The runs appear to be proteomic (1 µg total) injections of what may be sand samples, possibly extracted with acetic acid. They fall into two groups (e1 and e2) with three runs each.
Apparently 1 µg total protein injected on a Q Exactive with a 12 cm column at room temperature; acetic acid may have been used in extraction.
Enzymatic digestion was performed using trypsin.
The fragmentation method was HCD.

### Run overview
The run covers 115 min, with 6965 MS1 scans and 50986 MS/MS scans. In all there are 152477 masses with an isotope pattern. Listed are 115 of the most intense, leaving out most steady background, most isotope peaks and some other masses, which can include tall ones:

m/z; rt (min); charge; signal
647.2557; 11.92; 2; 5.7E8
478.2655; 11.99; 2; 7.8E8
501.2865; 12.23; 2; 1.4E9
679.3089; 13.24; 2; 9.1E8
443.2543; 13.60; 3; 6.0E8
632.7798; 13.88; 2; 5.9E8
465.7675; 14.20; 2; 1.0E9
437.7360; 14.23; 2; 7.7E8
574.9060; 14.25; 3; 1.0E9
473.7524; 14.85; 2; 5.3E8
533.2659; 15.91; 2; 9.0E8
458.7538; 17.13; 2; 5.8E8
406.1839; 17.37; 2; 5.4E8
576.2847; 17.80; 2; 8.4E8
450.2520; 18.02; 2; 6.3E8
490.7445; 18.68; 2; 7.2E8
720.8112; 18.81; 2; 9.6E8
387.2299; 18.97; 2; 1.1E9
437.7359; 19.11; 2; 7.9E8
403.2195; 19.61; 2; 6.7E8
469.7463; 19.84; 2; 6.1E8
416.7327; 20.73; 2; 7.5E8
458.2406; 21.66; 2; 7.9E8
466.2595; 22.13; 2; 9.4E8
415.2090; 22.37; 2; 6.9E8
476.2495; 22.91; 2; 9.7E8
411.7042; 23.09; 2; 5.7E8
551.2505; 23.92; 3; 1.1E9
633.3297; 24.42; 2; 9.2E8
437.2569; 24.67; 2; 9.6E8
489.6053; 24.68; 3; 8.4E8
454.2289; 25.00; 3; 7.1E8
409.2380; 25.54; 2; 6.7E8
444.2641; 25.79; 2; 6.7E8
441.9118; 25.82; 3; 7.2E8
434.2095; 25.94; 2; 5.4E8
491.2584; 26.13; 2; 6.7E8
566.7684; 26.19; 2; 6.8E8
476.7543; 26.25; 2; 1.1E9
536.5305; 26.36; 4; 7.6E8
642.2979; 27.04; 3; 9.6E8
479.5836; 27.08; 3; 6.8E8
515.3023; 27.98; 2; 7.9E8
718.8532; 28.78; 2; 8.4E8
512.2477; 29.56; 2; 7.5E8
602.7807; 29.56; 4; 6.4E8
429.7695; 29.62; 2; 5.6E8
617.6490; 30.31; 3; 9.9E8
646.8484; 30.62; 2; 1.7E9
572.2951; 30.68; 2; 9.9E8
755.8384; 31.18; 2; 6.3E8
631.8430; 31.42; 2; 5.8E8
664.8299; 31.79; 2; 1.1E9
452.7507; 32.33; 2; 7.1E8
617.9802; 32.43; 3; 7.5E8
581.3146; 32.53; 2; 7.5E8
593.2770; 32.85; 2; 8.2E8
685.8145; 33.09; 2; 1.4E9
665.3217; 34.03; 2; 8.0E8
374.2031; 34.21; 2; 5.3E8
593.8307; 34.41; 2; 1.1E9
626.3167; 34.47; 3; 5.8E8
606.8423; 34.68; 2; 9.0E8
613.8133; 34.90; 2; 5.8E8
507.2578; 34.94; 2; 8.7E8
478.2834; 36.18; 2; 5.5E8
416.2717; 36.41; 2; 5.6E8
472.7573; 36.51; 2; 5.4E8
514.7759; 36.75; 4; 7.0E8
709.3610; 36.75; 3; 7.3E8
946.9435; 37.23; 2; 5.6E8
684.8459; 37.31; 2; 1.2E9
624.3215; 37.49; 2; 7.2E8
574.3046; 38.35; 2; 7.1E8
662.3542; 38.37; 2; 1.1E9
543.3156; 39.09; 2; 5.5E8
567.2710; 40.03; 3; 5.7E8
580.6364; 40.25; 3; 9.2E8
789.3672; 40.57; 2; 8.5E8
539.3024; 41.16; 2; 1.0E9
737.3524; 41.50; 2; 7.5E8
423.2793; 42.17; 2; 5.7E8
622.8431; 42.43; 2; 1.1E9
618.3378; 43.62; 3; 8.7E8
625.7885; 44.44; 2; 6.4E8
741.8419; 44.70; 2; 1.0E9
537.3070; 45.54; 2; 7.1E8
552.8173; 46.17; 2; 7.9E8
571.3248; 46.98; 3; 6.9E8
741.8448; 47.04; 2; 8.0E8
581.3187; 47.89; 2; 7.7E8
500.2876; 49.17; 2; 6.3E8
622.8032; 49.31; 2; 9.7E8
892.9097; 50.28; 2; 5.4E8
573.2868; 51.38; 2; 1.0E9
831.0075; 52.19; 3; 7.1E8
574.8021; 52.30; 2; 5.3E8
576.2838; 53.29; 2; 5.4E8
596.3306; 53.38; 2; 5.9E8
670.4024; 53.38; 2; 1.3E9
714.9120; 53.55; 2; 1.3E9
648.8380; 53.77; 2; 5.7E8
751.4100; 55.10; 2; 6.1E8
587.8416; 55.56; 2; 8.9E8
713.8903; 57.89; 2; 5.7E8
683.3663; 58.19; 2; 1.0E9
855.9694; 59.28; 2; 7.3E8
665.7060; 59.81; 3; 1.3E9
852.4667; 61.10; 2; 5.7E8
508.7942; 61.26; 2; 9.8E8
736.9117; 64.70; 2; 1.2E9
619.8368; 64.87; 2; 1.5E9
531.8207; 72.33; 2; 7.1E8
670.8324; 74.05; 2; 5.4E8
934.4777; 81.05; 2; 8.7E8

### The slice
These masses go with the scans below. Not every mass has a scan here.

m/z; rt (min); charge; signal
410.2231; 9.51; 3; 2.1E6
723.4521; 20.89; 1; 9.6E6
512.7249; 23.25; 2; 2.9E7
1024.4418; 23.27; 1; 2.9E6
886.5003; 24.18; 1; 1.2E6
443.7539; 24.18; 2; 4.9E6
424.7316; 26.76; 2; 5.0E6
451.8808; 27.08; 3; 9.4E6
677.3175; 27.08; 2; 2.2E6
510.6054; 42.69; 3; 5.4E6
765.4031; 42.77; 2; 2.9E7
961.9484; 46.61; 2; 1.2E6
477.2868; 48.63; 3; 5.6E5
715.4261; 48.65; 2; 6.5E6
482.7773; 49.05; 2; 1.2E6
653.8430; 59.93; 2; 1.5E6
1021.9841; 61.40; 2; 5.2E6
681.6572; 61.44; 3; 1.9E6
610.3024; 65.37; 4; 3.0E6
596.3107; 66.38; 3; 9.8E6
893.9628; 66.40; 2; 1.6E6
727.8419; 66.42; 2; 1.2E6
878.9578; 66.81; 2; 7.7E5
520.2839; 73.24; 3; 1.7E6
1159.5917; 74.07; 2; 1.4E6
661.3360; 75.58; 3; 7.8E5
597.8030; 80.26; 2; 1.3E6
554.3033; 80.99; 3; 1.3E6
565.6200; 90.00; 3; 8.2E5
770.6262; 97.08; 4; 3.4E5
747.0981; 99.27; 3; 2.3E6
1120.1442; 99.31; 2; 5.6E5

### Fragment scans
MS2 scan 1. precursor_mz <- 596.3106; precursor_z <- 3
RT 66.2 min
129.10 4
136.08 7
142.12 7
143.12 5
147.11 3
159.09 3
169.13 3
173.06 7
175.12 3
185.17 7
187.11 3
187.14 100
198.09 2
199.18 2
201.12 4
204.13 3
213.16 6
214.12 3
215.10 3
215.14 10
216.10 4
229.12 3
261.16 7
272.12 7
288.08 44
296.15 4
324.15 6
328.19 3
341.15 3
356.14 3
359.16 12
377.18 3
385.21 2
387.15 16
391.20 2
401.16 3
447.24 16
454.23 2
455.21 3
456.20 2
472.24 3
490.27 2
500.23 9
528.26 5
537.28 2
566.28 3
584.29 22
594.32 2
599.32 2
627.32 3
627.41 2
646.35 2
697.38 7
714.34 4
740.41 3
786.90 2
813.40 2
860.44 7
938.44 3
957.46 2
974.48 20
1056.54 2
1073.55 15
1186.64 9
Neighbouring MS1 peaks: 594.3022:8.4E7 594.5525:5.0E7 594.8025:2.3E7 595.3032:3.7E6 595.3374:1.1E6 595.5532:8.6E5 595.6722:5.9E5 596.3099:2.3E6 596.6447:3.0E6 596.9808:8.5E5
Rank 1: TIDGDVLVNYIHWGGK (confidence 99%)
Ions assigned: 129.10 (y1-18); 136.08 (imm Y); 147.11 (y1); 159.09 (imm W); 173.06 (DG internal); 185.17 (VL-28 internal); 187.11 (y2-17); 187.14 (a2); 201.12 (ID-28 internal); 204.13 (y2); 213.16 (VL internal); 214.12 (VN internal); 215.10 (DV internal); 215.14 (b2); 229.12 (ID internal); 261.16 (y3); 272.12 (GDV internal); 288.08 (DGD internal); 296.15 (HW-28 internal); 324.15 (HW internal); 328.19 (DVL internal); 377.18 (VNY internal); 385.21 (GDVL internal); 387.15 (DGDV internal); 391.20 (NYI internal); 401.16 (IDGD internal); 447.24 (y4); 490.27 (LVNY internal); 528.26 (NYIH internal); 537.28 (y9^2+); 584.29 (y5); 697.38 (y6); 786.90 (y14^2+); 860.44 (y7); 957.46 (y8-17); 974.48 (y8); 1073.55 (y9); 1186.64 (y10)

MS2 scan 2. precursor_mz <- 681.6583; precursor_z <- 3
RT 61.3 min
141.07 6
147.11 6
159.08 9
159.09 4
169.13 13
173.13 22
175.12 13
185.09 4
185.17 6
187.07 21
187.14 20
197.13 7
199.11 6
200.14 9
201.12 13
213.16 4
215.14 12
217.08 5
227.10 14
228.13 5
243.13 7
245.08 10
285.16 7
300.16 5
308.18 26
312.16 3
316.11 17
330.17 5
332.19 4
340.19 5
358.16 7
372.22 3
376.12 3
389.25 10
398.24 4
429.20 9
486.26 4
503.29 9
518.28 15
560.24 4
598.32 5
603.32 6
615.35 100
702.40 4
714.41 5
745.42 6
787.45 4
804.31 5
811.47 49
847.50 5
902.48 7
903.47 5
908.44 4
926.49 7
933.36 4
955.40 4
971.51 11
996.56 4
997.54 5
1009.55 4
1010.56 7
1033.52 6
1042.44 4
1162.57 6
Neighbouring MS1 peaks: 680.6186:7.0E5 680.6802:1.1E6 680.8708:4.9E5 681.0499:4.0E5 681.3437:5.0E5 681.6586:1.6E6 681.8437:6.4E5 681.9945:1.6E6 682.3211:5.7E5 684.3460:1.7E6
Rank 1: GEELMEDELADPVPEITR (confidence 99%)
Ions assigned: 159.08 (a2); 169.13 (PV-28 internal); 175.12 (y1); 187.07 (b2); 187.14 (IT-28 internal); 197.13 (PV internal); 199.11 (PE-28 internal); 215.14 (IT internal); 217.08 (ED-28 internal); 227.10 (PE internal); 243.13 (EL internal); 245.08 (ED internal); 300.16 (LAD internal); 308.18 (y5^2+); 312.16 (DPV internal); 316.11 (b3); 340.19 (PEI internal); 358.16 (DEL internal); 372.22 (y3-17); 376.12 (MED internal); 389.25 (y3); 429.20 (b4); 560.24 (b5); 598.32 (y5-17); 615.35 (y5); 714.41 (y6); 804.31 (b7); 811.47 (y7); 926.49 (y8); 933.36 (b8); 997.54 (y9)

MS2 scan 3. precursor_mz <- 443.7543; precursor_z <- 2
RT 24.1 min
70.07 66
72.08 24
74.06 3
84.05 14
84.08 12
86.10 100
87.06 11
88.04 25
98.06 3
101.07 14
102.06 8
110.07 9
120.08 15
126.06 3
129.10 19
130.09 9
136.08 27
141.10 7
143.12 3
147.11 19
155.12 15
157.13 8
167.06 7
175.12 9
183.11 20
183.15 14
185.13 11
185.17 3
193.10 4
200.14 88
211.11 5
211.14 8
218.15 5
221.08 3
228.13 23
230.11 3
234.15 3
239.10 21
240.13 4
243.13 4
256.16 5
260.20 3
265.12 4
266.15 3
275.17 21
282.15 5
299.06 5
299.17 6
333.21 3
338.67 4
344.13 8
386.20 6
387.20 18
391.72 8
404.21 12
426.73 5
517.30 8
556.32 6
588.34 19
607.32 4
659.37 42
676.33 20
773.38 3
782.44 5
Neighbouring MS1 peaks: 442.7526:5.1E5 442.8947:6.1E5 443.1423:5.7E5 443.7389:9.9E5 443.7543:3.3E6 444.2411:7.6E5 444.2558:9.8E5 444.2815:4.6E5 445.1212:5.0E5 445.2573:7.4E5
Rank 1: NLAALEGAK (confidence 99%)
Ions assigned: 84.05 (imm E-18); 84.08 (imm K-17); 86.10 (imm L/I); 87.06 (a1); 102.06 (imm E); 129.10 (y1-18); 130.09 (y1-17); 147.11 (y1); 157.13 (LA-28 internal); 185.13 (LA internal); 200.14 (a2); 211.11 (b2-17); 218.15 (y2); 228.13 (b2); 243.13 (LE internal); 256.16 (LAA internal); 275.17 (y3); 282.15 (b3-17); 299.17 (b3); 386.20 (y4-18); 404.21 (y4); 517.30 (y5); 588.34 (y6); 659.37 (y7)

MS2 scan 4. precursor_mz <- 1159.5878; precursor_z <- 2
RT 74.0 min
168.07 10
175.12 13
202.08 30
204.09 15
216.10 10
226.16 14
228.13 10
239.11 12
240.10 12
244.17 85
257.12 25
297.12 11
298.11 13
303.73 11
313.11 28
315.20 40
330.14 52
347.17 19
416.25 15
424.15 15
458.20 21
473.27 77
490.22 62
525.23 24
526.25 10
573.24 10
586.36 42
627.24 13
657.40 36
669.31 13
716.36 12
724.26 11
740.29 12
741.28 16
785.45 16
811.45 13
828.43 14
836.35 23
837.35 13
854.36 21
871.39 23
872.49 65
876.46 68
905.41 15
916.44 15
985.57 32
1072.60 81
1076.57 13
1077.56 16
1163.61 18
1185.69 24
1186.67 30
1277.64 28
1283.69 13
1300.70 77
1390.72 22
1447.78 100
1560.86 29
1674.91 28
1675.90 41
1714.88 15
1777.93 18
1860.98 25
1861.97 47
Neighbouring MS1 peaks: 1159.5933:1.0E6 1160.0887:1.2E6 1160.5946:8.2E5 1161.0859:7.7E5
Rank 1: SNQQGENLFDLSLSQALGTAPK (confidence 99%)
Ions assigned: 202.08 (b2); 216.10 (SQ internal); 226.16 (y2-18); 228.13 (NL internal); 244.17 (y2); 257.12 (QQ internal); 313.11 (b3-17); 315.20 (y3); 330.14 (b3); 416.25 (y4); 458.20 (b4); 473.27 (y5); 586.36 (y6); 627.24 (b6-17); 657.40 (y7); 740.29 (b7-18); 741.28 (b7-17); 785.45 (y8); 854.36 (b8-17); 871.39 (b8); 872.49 (y9); 985.57 (y10); 1072.60 (y11); 1185.69 (y12); 1283.69 (y13-17); 1300.70 (y13); 1447.78 (y14); 1560.86 (y15); 1674.91 (y16); 1675.90 (y16 iso1); 1860.98 (y18); 1861.97 (y18 iso1)

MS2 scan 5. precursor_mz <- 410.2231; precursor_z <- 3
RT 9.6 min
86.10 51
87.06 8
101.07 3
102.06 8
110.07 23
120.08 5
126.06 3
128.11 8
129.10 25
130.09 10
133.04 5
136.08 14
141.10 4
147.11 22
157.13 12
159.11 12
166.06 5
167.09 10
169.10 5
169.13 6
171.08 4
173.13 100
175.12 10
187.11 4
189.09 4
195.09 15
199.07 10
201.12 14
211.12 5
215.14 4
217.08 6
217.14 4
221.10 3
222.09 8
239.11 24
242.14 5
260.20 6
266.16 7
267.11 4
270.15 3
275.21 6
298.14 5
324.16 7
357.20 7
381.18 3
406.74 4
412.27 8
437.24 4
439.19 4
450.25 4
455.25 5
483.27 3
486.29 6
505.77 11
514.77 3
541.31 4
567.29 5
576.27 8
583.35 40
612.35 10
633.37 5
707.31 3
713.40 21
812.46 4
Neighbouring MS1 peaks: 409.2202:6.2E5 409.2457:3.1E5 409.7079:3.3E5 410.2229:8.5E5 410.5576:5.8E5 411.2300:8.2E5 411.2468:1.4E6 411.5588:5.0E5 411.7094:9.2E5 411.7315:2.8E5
Rank 1: SIESVTAEHKK (confidence 99%)
Ions assigned: 86.10 (imm L/I); 102.06 (imm E); 110.07 (imm H); 129.10 (y1-18); 130.09 (y1-17); 147.11 (y1); 159.11 (SV-28 internal); 169.10 (SV-18 internal); 173.13 (a2); 187.11 (SV internal); 189.09 (ES-28 internal); 199.07 (ES-18 internal); 201.12 (b2); 217.08 (ES internal); 239.11 (EH-28 internal); 266.16 (HK internal); 267.11 (EH internal); 275.21 (y2); 357.20 (y6^2+); 406.74 (y7^2+); 412.27 (y3); 439.19 (TAEH internal); 450.25 (y8^2+); 505.77 (y9-18^2+); 514.77 (y9^2+); 541.31 (y4); 612.35 (y5); 713.40 (y6); 812.46 (y7)

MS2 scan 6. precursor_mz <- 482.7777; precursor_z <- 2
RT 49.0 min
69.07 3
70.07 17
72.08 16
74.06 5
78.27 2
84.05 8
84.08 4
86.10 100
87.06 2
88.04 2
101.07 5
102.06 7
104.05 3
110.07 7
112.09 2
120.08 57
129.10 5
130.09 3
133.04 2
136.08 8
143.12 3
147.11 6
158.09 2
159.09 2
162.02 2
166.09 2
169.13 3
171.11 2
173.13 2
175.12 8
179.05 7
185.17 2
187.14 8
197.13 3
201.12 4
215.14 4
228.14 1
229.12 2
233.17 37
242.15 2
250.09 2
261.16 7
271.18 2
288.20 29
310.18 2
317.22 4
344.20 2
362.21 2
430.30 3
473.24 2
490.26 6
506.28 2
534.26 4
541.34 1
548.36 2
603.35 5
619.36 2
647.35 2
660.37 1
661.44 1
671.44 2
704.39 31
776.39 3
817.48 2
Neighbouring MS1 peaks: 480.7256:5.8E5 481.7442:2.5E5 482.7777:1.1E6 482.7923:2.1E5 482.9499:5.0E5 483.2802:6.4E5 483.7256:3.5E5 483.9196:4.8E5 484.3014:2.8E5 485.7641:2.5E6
Rank 1: FITISDLR (confidence 99%)
Ions assigned: 74.06 (imm T); 86.10 (imm L/I); 88.04 (imm D); 112.09 (imm R-17); 120.08 (imm F); 158.09 (y1-17); 173.13 (IS-28 internal); 175.12 (y1); 187.14 (IT-28 internal); 197.13 (IT-18 internal); 201.12 (IS internal); 215.14 (IT internal); 229.12 (DL internal); 233.17 (a2); 261.16 (b2); 271.18 (y2-17); 288.20 (y2); 344.20 (b3-18); 362.21 (b3); 473.24 (y4-17); 490.26 (y4); 603.35 (y5); 704.39 (y6); 817.48 (y7)

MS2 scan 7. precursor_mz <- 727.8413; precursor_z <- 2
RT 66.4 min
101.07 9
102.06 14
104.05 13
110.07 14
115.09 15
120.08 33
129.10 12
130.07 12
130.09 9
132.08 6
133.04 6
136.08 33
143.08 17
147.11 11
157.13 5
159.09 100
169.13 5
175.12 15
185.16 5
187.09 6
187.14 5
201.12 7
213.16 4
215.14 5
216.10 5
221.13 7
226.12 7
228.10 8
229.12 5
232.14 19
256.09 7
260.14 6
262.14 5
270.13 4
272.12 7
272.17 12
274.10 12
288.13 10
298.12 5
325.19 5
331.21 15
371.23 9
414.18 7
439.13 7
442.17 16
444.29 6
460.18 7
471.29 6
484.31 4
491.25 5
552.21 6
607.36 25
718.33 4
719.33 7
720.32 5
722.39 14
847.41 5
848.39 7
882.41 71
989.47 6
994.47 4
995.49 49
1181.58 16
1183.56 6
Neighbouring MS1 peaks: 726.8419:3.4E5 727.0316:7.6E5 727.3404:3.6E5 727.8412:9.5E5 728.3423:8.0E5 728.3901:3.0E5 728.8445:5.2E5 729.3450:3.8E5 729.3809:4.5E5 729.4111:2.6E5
Rank 1: DGTWIC(cam)DYIVGR (confidence 99%)
Ions assigned: 133.04 (imm C(cam)); 136.08 (imm Y); 159.09 (imm W); 175.12 (y1); 185.16 (IV-28 internal); 213.16 (IV internal); 232.14 (y2); 256.09 (b3-18); 260.14 (TW-28 internal); 270.13 (TW-18 internal); 274.10 (b3); 288.13 (TW internal); 331.21 (y3); 439.13 (C(cam)DY internal); 442.17 (b4-18); 444.29 (y4); 460.18 (b4); 491.25 (DYIV internal); 552.21 (IC(cam)DY internal); 607.36 (y5); 719.33 (prec-17^2+); 722.39 (y6); 882.41 (y7); 995.49 (y8); 1181.58 (y9)

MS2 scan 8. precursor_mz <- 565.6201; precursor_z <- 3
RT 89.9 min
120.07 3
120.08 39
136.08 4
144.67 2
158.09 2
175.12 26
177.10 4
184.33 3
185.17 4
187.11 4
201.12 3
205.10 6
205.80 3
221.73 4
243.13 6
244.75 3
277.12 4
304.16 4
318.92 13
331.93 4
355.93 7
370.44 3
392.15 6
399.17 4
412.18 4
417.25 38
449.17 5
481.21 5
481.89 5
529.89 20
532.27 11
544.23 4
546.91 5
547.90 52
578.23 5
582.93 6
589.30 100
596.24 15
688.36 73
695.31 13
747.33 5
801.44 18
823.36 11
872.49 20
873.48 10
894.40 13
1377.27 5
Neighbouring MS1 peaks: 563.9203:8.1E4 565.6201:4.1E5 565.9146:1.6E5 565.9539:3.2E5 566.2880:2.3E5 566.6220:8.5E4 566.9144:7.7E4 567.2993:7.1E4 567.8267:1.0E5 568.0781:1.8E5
Rank 1: FGFEDVQALVGDLER (confidence 99%)
Ions assigned: 120.08 (imm F); 158.09 (y1-17); 175.12 (y1); 177.10 (a2); 205.10 (b2); 243.13 (LE internal); 277.12 (FE internal); 304.16 (y2); 392.15 (FED internal); 417.25 (y3); 449.17 (GFED internal); 481.21 (b4); 532.27 (y4); 578.23 (b5-18); 589.30 (y5); 596.24 (b5); 688.36 (y6); 695.31 (b6); 801.44 (y7); 823.36 (b7); 872.49 (y8); 894.40 (b8)

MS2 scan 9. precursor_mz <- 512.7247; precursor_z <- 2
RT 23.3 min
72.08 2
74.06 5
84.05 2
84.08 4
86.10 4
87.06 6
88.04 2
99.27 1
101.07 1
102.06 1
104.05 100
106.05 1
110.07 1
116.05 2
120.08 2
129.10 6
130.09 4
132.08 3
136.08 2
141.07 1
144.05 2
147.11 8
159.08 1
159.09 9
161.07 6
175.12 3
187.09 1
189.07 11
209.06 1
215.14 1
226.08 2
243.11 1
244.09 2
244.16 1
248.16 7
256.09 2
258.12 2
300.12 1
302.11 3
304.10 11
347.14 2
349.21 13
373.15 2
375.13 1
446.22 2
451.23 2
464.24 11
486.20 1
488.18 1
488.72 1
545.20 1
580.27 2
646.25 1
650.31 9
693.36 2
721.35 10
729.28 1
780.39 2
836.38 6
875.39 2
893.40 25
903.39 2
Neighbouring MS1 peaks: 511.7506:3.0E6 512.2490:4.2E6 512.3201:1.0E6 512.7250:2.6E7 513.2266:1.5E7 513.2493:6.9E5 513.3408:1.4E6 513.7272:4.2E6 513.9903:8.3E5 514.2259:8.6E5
Rank 1: MGDAWDTTK (confidence 99%)
Ions assigned: 74.06 (imm T); 84.08 (imm K-17); 88.04 (imm D); 104.05 (imm M); 129.10 (y1-18); 130.09 (y1-17); 147.11 (y1); 159.09 (imm W); 161.07 (a2); 189.07 (b2); 244.09 (GDA internal); 248.16 (y2); 258.12 (AW internal); 302.11 (WD internal); 304.10 (b3); 347.14 (a4); 349.21 (y3); 373.15 (DAW internal); 375.13 (b4); 446.22 (y4-18); 464.24 (y4); 488.18 (DAWD internal); 650.31 (y5); 721.35 (y6); 836.38 (y7); 875.39 (y8-18); 893.40 (y8)

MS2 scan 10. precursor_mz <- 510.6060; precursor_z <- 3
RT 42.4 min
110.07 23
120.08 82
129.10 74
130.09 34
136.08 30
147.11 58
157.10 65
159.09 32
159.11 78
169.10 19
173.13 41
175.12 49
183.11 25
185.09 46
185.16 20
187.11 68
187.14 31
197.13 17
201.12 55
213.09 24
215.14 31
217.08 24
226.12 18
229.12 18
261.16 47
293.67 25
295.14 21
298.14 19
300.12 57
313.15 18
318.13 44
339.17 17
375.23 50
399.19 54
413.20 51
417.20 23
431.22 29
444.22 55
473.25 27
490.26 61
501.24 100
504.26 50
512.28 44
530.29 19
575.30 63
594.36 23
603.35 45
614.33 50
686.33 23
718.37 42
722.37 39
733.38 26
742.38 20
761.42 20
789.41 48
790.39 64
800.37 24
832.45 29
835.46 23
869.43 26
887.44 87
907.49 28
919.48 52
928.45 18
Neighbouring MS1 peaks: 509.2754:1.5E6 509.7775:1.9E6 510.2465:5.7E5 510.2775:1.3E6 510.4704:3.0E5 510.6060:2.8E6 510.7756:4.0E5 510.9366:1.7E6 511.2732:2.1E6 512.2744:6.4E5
Rank 1: VSETIIPSQAGWNK (confidence 99%)
Ions assigned: 129.10 (y1-18); 130.09 (y1-17); 147.11 (y1); 159.09 (imm W); 159.11 (a2); 169.10 (b2-18); 187.11 (b2); 261.16 (y2); 295.14 (PSQ-18 internal); 298.14 (b3-18); 300.12 (SET-18 internal); 313.15 (PSQ internal); 318.13 (SET internal); 399.19 (b4-18); 417.20 (b4); 431.22 (SETI internal); 444.22 (y8^2+); 504.26 (y4); 512.28 (b5-18); 575.30 (y5); 686.33 (y6-17); 790.39 (y7); 869.43 (y8-18); 887.44 (y8)

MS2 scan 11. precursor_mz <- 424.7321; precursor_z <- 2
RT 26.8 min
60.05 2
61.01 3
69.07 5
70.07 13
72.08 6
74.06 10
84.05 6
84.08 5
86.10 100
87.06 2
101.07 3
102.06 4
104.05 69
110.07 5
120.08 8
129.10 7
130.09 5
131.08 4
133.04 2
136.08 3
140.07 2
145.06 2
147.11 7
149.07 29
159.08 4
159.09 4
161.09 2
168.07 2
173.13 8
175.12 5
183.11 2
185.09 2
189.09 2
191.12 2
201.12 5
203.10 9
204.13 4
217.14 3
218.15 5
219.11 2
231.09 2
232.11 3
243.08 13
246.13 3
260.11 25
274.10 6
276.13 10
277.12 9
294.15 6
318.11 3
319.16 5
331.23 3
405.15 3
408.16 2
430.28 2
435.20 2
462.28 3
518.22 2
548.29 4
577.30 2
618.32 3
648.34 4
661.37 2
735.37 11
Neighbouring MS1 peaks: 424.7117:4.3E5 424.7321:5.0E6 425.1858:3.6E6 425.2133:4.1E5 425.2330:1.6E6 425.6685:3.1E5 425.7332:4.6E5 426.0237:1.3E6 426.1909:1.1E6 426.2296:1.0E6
Rank 1: ISADMLAK (confidence 99%)
Ions assigned: 60.05 (imm S); 84.08 (imm K-17); 86.10 (imm L/I); 104.05 (imm M); 129.10 (y1-18); 130.09 (y1-17); 131.08 (SA-28 internal); 147.11 (y1); 159.08 (SA internal); 173.13 (a2); 183.11 (b2-18); 201.12 (b2); 218.15 (y2); 274.10 (SAD internal); 318.11 (ADM internal); 331.23 (y3); 405.15 (SADM internal); 462.28 (y4); 518.22 (b5); 577.30 (y5); 648.34 (y6); 735.37 (y7)

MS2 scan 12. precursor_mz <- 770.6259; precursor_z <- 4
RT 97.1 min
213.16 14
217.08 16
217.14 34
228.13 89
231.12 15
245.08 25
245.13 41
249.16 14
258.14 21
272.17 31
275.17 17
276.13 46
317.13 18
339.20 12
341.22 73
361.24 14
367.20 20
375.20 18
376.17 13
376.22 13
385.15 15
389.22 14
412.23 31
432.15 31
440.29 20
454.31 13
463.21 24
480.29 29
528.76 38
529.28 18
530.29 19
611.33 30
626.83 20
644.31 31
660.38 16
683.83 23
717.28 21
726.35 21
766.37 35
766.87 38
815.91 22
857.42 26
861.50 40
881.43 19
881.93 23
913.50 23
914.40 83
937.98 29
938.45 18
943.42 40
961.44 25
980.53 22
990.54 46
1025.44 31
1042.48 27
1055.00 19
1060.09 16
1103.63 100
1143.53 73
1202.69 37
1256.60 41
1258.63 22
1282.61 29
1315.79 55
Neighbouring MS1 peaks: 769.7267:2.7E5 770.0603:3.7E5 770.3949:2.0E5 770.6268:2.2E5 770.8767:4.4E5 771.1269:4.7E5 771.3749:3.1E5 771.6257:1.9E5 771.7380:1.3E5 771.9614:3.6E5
Rank 1: LVC(cam)GVDETSLMLMVFQLTQGMDAQHQK (confidence 99%)
Ions assigned: 213.16 (b2); 258.14 (y2-17); 275.17 (y2); 375.20 (VFQ internal); 376.17 (MLM internal); 412.23 (y3); 529.28 (b5); 611.33 (y5); 644.31 (b6); 683.83 (y12-18^2+); 726.35 (y6); 766.37 (y13^2+); 766.87 (y13^2+ iso1); 815.91 (y14^2+); 881.43 (y15^2+); 881.93 (y15^2+ iso1); 914.40 (y8); 937.98 (y16^2+); 943.42 (b9-18); 961.44 (b9); 1025.44 (y9-17); 1042.48 (y9); 1143.53 (y10); 1256.60 (y11)

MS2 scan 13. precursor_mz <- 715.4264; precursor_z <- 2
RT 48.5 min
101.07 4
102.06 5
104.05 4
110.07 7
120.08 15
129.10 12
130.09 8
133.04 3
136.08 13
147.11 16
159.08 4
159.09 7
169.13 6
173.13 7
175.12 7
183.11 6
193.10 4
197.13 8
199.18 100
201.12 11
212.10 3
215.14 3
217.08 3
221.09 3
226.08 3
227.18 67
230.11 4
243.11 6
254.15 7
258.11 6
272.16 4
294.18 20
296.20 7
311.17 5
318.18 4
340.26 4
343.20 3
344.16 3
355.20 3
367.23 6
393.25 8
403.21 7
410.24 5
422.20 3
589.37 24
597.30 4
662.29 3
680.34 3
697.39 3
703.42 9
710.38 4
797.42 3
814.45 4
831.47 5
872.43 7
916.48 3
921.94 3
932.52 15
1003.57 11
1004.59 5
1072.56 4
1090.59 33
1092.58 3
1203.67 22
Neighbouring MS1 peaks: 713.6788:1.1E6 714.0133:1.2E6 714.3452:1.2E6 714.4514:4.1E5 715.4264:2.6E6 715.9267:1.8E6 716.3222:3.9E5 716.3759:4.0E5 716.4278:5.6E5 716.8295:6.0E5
Rank 1: IIISATQNPVVFK (confidence 99%)
Ions assigned: 101.07 (imm Q); 120.08 (imm F); 129.10 (y1-18); 130.09 (y1-17); 147.11 (y1); 159.08 (SA internal); 169.13 (PV-28 internal); 173.13 (IS-28 internal); 183.11 (IS-18 internal); 197.13 (PV internal); 199.18 (a2); 201.12 (IS internal); 212.10 (NP internal); 227.18 (b2); 230.11 (TQ internal); 243.11 (QN internal); 254.15 (ISA-18 internal); 272.16 (ISA internal); 294.18 (y2); 296.20 (PVV internal); 311.17 (NPV internal); 340.26 (b3); 344.16 (TQN internal); 393.25 (y3); 410.24 (NPVV internal); 589.37 (y5); 703.42 (y6); 814.45 (y7-17); 831.47 (y7); 932.52 (y8); 1003.57 (y9); 1090.59 (y10); 1203.67 (y11)

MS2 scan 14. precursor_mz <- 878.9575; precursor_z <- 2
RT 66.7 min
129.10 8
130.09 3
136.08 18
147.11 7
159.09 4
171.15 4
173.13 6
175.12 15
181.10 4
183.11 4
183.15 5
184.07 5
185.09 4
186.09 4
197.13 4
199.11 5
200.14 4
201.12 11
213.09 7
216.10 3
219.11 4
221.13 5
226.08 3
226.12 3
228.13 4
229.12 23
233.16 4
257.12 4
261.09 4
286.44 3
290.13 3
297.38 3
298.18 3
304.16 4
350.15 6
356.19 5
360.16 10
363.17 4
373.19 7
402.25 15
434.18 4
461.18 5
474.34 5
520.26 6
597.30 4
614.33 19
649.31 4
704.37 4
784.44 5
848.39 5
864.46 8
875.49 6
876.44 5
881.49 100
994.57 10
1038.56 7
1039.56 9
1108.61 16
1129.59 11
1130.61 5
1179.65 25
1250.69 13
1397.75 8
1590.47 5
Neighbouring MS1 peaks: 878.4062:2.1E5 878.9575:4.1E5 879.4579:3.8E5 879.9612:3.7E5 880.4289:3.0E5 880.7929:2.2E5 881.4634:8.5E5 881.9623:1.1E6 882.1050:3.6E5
Rank 1: VEMFAANLPGLPDNIR (confidence 99%)
Ions assigned: 175.12 (y1); 185.09 (PD-28 internal); 186.09 (AN internal); 200.14 (NL-28 internal); 201.12 (a2); 213.09 (PD internal); 219.11 (FA internal); 228.13 (NL internal); 229.12 (b2); 257.12 (AAN internal); 261.09 (EM internal); 350.15 (MFA internal); 360.16 (b3); 402.25 (y3); 597.30 (y5-17); 614.33 (y5); 649.31 (b6); 784.44 (y7); 864.46 (y8-17); 876.44 (b8); 881.49 (y8); 994.57 (y9); 1108.61 (y10); 1179.65 (y11); 1250.69 (y12); 1397.75 (y13)

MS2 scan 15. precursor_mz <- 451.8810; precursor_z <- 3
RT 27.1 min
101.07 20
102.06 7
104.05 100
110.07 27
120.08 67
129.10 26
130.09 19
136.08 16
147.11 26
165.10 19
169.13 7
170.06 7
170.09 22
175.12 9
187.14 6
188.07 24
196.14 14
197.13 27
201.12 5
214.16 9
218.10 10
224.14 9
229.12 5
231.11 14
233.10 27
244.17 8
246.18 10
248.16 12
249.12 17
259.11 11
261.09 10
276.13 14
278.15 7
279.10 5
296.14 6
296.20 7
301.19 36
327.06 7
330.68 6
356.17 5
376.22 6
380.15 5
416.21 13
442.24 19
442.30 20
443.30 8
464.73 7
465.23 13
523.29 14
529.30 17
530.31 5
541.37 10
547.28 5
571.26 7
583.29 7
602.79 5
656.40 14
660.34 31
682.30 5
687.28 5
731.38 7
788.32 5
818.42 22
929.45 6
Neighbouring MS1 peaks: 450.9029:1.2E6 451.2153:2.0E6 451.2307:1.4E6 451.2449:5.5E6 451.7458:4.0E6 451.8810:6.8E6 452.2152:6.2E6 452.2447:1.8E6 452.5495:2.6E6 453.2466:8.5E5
Rank 1: MEFQSAHFQTK (confidence 99%)
Ions assigned: 101.07 (imm Q); 102.06 (imm E); 104.05 (imm M); 110.07 (imm H); 120.08 (imm F); 129.10 (y1-18); 130.09 (y1-17); 147.11 (y1); 233.10 (a2); 248.16 (y2); 261.09 (b2); 276.13 (FQ internal); 296.14 (SAH internal); 330.68 (y5^2+); 376.22 (y3); 464.73 (y8-18^2+); 465.23 (y8-17^2+); 523.29 (y4); 547.28 (y9^2+); 602.79 (y10-18^2+); 660.34 (y5); 731.38 (y6); 818.42 (y7); 929.45 (y8-17)

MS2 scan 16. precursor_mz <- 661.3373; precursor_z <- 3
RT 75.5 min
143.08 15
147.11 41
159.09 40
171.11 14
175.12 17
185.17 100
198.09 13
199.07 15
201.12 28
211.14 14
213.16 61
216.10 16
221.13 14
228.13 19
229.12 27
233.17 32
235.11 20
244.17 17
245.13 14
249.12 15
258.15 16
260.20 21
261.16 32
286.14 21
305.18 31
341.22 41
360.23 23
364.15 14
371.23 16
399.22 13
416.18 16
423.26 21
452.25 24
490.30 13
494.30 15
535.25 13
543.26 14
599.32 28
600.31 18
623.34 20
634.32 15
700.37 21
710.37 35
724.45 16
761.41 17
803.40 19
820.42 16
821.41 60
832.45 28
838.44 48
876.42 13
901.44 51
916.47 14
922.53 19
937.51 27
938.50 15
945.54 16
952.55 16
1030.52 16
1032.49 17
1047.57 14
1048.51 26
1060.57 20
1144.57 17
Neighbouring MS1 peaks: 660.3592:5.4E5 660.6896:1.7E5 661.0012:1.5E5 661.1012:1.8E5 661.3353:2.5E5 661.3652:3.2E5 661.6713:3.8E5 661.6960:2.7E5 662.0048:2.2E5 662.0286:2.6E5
Rank 1: IVFTGSSELFSNTFFSAK (confidence 99%)
Ions assigned: 147.11 (y1); 185.17 (a2); 201.12 (y2-17); 213.16 (b2); 305.18 (y3); 360.23 (b3); 452.25 (y4); 599.32 (y5); 700.37 (y6); 803.40 (b8-18); 821.41 (b8); 876.42 (y16-18^2+); 901.44 (y8); 916.47 (b9-18); 1048.51 (y9); 1144.57 (y10-17)
Probably mixed in: LDGILSVTDFIK [z=2] - 229.12 (b2); 260.20 (y2); 286.14 (b3); 399.22 (b4); 623.34 (y5); 922.53 (y8)

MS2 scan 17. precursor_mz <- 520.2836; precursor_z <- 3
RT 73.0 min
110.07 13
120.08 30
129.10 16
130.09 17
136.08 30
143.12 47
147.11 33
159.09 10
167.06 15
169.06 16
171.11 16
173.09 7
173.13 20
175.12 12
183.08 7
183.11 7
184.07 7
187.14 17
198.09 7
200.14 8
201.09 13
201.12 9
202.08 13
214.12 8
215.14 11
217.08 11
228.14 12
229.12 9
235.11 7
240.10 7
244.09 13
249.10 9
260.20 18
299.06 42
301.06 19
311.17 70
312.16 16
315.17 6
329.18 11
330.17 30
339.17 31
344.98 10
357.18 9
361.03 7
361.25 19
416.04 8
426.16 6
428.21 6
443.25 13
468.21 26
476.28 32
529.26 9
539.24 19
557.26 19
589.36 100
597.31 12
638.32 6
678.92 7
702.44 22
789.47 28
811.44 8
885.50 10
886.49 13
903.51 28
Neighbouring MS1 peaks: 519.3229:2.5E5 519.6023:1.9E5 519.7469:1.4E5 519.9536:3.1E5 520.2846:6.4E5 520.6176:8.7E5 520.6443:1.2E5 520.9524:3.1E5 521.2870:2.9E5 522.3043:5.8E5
Rank 1: EGGIEAVNSILDTIK (confidence 99%)
Ions assigned: 129.10 (y1-18); 130.09 (y1-17); 143.12 (GI-28 internal); 147.11 (y1); 169.06 (b2-18); 171.11 (GI internal); 173.09 (EA-28 internal); 173.13 (SI-28 internal); 183.08 (EA-18 internal); 183.11 (SI-18 internal); 184.07 (NS-18 internal); 187.14 (TI-28 internal); 201.09 (EA internal); 201.12 (SI internal); 202.08 (NS internal); 214.12 (VN internal); 215.14 (TI internal); 217.08 (DT internal); 228.14 (GGI internal); 229.12 (LD internal); 244.09 (b3); 260.20 (y2); 312.16 (LDT-18 internal); 315.17 (NSI internal); 329.18 (a4); 330.17 (LDT internal); 339.17 (b4-18); 357.18 (b4); 361.25 (y3); 443.25 (y8-18^2+); 468.21 (b5-18); 476.28 (y4); 529.26 (a6); 539.24 (b6-18); 557.26 (b6); 589.36 (y5); 638.32 (b7-18); 702.44 (y6); 789.47 (y7); 885.50 (y8-18); 886.49 (y8-17); 903.51 (y8)

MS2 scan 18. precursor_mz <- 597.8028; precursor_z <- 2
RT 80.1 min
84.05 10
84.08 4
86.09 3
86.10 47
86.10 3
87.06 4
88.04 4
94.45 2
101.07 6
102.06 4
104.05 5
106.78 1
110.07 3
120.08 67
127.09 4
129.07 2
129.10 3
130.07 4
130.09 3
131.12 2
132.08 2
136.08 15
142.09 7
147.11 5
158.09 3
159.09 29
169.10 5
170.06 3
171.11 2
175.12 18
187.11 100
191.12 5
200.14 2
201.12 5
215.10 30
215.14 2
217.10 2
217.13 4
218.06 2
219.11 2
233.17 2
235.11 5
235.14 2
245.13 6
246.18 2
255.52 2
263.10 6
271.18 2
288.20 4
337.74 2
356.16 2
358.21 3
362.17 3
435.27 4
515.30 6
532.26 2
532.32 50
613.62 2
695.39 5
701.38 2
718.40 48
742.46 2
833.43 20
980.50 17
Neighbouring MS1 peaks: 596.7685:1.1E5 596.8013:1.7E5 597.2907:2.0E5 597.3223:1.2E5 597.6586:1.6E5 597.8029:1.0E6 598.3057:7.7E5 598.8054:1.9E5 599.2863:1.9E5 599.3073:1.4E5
Rank 1: DVFDWPFIR (confidence 99%)
Ions assigned: 86.10 (imm L/I); 88.04 (a1); 120.08 (imm F); 158.09 (y1-17); 159.09 (imm W); 175.12 (y1); 187.11 (a2); 215.10 (b2); 217.13 (PF-28 internal); 235.11 (FD-28 internal); 245.13 (PF internal); 263.10 (FD internal); 271.18 (y2-17); 288.20 (y2); 358.21 (PFI internal); 362.17 (b3); 435.27 (y3); 515.30 (y4-17); 532.32 (y4); 701.38 (y5-17); 718.40 (y5); 833.43 (y6); 980.50 (y7)

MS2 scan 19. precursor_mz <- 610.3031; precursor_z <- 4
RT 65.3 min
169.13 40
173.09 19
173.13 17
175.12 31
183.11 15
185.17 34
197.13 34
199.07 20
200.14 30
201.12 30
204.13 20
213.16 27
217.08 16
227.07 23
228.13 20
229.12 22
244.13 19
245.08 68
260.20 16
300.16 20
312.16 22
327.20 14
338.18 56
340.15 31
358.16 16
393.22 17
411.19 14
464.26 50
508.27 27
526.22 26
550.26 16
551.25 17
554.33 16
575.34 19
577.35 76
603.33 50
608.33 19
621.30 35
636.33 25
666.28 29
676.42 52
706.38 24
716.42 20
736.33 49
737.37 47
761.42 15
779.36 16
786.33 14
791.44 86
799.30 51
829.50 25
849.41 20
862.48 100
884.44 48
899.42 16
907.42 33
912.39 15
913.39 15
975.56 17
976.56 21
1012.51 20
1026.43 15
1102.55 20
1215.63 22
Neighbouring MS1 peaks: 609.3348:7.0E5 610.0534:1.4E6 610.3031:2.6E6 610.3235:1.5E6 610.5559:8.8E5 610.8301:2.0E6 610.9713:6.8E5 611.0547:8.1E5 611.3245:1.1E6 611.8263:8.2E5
Rank 1: LSHC(cam)ADDLNPVIDAYDHALLGK isolated at M+1 (confidence 90%)
Ions assigned: 173.13 (a2); 183.11 (b2-18); 201.12 (b2); 204.13 (y2); 338.18 (b3); 608.33 (y11^2+); 666.28 (b6-18); 706.38 (y13^2+); 799.30 (b7); 912.39 (b8); 913.39 (b8 iso1); 1026.43 (b9); 1102.55 (y10); 1215.63 (y11)

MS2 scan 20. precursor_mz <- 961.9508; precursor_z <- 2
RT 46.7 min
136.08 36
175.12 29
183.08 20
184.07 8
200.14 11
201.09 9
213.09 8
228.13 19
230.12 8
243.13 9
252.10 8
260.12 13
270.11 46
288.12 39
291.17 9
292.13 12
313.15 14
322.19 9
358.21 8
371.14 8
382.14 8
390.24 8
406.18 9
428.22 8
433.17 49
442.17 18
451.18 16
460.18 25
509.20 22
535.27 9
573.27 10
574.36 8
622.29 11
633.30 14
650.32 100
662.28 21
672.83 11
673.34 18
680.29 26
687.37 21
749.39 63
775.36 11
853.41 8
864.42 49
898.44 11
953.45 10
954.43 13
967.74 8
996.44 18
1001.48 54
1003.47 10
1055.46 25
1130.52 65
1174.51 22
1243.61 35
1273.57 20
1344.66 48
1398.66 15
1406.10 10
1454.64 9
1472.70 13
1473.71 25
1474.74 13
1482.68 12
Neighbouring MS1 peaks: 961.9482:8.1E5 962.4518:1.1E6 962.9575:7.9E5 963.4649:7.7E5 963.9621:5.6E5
Rank 1: (ac)-SASYQTIEHDVPQSYR (confidence 99%)
Ions assigned: 136.08 (imm Y); 175.12 (y1); 183.08 (b2-18); 201.09 (b2); 230.12 (QT internal); 243.13 (IE internal); 260.12 (a3); 270.11 (b3-18); 288.12 (b3); 292.13 (YQ internal); 313.15 (PQS internal); 433.17 (b4-18); 451.18 (b4); 633.30 (y5-17); 650.32 (y5); 662.28 (b6-18); 672.83 (y11^2+); 673.34 (y11^2+ iso1); 680.29 (b6); 749.39 (y6); 775.36 (b7-18); 864.42 (y7); 953.45 (prec-17^2+); 1001.48 (y8); 1130.52 (y9); 1174.51 (b10); 1243.61 (y10); 1273.57 (b11); 1344.66 (y11); 1472.70 (y12)

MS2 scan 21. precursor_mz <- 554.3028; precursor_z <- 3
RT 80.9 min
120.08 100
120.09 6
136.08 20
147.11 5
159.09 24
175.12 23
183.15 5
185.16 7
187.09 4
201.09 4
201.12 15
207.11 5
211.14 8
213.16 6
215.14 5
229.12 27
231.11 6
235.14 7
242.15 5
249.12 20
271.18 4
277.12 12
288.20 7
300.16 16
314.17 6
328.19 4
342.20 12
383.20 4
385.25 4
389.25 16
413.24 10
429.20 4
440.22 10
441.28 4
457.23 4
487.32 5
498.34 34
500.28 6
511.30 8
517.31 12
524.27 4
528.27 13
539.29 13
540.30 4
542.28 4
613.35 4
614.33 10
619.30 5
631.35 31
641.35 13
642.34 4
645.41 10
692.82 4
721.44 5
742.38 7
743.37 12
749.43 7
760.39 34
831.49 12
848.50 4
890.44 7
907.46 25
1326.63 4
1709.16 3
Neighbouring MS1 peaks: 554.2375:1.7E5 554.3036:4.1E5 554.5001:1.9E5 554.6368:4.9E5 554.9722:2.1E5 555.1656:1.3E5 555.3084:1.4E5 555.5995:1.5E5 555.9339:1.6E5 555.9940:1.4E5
Rank 1: LDIVEALFENQTIR (confidence 99%)
Ions assigned: 120.08 (imm F); 175.12 (y1); 185.16 (IV-28 internal); 201.09 (EA internal); 201.12 (a2); 213.16 (IV internal); 215.14 (TI internal); 229.12 (b2); 249.12 (FE-28 internal); 271.18 (y2-17); 277.12 (FE internal); 288.20 (y2); 300.16 (VEA internal); 314.17 (EAL internal); 328.19 (DIV internal); 342.20 (b3); 389.25 (y3); 413.24 (IVEA internal); 441.28 (b4); 457.23 (DIVE internal); 500.28 (y4-17); 517.31 (y4); 613.35 (a6); 614.33 (y5-17); 631.35 (y5); 641.35 (b6); 742.38 (y6-18); 743.37 (y6-17); 760.39 (y6); 890.44 (y7-17); 907.46 (y7)

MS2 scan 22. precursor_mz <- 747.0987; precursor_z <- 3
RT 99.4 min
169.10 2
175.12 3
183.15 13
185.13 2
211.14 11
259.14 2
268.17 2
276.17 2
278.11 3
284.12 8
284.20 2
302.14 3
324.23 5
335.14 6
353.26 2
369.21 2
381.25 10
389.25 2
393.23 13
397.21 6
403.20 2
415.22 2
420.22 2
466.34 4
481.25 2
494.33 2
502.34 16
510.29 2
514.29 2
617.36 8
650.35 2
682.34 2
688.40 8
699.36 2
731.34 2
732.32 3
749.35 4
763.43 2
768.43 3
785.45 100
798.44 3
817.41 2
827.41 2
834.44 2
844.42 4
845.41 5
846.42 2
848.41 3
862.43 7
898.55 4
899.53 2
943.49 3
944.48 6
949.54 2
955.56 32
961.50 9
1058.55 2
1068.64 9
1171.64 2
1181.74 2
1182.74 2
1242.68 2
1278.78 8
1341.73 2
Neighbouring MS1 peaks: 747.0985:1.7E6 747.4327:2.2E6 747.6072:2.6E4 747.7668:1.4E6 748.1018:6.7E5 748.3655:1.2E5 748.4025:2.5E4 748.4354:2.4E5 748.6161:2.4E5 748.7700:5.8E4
Rank 1: YNGITEALVPLLGIPADLITR (confidence 99%)
Ions assigned: 169.10 (PA internal); 175.12 (y1); 183.15 (PL-28 internal); 185.13 (AL internal); 211.14 (PL internal); 259.14 (y2-17); 268.17 (GIP internal); 276.17 (y2); 278.11 (b2); 284.12 (PAD internal); 284.20 (ALV internal); 302.14 (TEA internal); 324.23 (PLL internal); 335.14 (b3); 381.25 (ALVP internal); 389.25 (y3); 393.23 (y7^2+); 397.21 (IPAD internal); 415.22 (ITEA internal); 494.33 (PLLGI internal); 502.34 (y4); 510.29 (PADLI internal); 617.36 (y5); 688.40 (y6); 731.34 (b7-18); 732.32 (b7-17); 749.35 (b7); 768.43 (y7-17); 785.45 (y7); 834.44 (a8); 844.42 (b8-18); 845.41 (b8-17); 862.43 (b8); 943.49 (b9-18); 944.48 (b9-17); 955.56 (y9); 961.50 (b9); 1058.55 (b10); 1068.64 (y10); 1171.64 (b11); 1181.74 (y11); 1182.74 (y11 iso1); 1278.78 (y12); 1341.73 (b13)

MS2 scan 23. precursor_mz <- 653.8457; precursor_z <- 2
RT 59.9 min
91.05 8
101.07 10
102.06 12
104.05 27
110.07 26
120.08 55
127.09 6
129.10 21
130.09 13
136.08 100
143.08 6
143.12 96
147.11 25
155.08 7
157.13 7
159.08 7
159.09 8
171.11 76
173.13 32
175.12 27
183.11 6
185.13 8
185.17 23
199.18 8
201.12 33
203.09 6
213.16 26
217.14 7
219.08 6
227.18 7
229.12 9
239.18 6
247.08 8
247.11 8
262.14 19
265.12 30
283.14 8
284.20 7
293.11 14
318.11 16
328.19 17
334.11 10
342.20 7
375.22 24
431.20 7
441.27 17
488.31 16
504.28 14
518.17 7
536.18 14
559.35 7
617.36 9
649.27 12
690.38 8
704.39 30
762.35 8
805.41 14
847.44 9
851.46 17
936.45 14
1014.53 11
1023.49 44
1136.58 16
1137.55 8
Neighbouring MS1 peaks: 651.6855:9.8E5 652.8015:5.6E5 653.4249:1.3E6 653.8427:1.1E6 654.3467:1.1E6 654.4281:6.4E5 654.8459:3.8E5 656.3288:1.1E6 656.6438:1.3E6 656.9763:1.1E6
Rank 1: AVISMDMALLDK (confidence 99%)
Ions assigned: 104.05 (imm M); 129.10 (y1-18); 130.09 (y1-17); 143.12 (a2); 147.11 (y1); 171.11 (b2); 262.14 (y2); 284.20 (b3); 318.11 (DMA internal); 334.11 (SMD internal); 342.20 (LLD internal); 375.22 (y3); 431.20 (DMAL internal); 488.31 (y4); 559.35 (y5); 690.38 (y6); 805.41 (y7); 936.45 (y8); 1023.49 (y9); 1136.58 (y10)
Probably mixed in: EYYFSITLDR [z=2] - 175.12 (y1); 293.11 (b2); 504.28 (y4); 617.36 (y5); 704.39 (y6); 851.46 (y7); 1014.53 (y8)

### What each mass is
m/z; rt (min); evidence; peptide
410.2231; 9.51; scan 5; SIESVTAEHKK
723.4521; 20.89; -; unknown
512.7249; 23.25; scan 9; MGDAWDTTK
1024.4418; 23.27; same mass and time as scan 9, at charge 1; MGDAWDTTK
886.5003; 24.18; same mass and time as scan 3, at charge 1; NLAALEGAK
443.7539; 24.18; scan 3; NLAALEGAK
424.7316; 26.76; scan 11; ISADMLAK
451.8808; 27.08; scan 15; MEFQSAHFQTK
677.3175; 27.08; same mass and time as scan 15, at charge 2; MEFQSAHFQTK
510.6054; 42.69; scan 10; VSETIIPSQAGWNK
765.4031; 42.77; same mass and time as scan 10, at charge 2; VSETIIPSQAGWNK
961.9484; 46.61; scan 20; (ac)-SASYQTIEHDVPQSYR
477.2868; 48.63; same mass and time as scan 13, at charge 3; IIISATQNPVVFK
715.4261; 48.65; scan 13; IIISATQNPVVFK
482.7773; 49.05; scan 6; FITISDLR
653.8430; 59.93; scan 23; AVISMDMALLDK
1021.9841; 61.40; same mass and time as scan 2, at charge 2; GEELMEDELADPVPEITR
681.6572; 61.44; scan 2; GEELMEDELADPVPEITR
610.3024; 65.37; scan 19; LSHC(cam)ADDLNPVIDAYDHALLGK isolated at M+1
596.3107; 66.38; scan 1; TIDGDVLVNYIHWGGK
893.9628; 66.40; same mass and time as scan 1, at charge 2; TIDGDVLVNYIHWGGK
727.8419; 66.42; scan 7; DGTWIC(cam)DYIVGR
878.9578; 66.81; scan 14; VEMFAANLPGLPDNIR
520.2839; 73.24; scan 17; EGGIEAVNSILDTIK
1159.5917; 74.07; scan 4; SNQQGENLFDLSLSQALGTAPK
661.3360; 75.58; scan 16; IVFTGSSELFSNTFFSAK
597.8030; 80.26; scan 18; DVFDWPFIR
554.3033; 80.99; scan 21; LDIVEALFENQTIR
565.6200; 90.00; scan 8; FGFEDVQALVGDLER
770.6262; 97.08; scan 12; LVC(cam)GVDETSLMLMVFQLTQGMDAQHQK
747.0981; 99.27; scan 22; YNGITEALVPLLGIPADLITR
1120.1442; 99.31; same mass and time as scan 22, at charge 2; YNGITEALVPLLGIPADLITR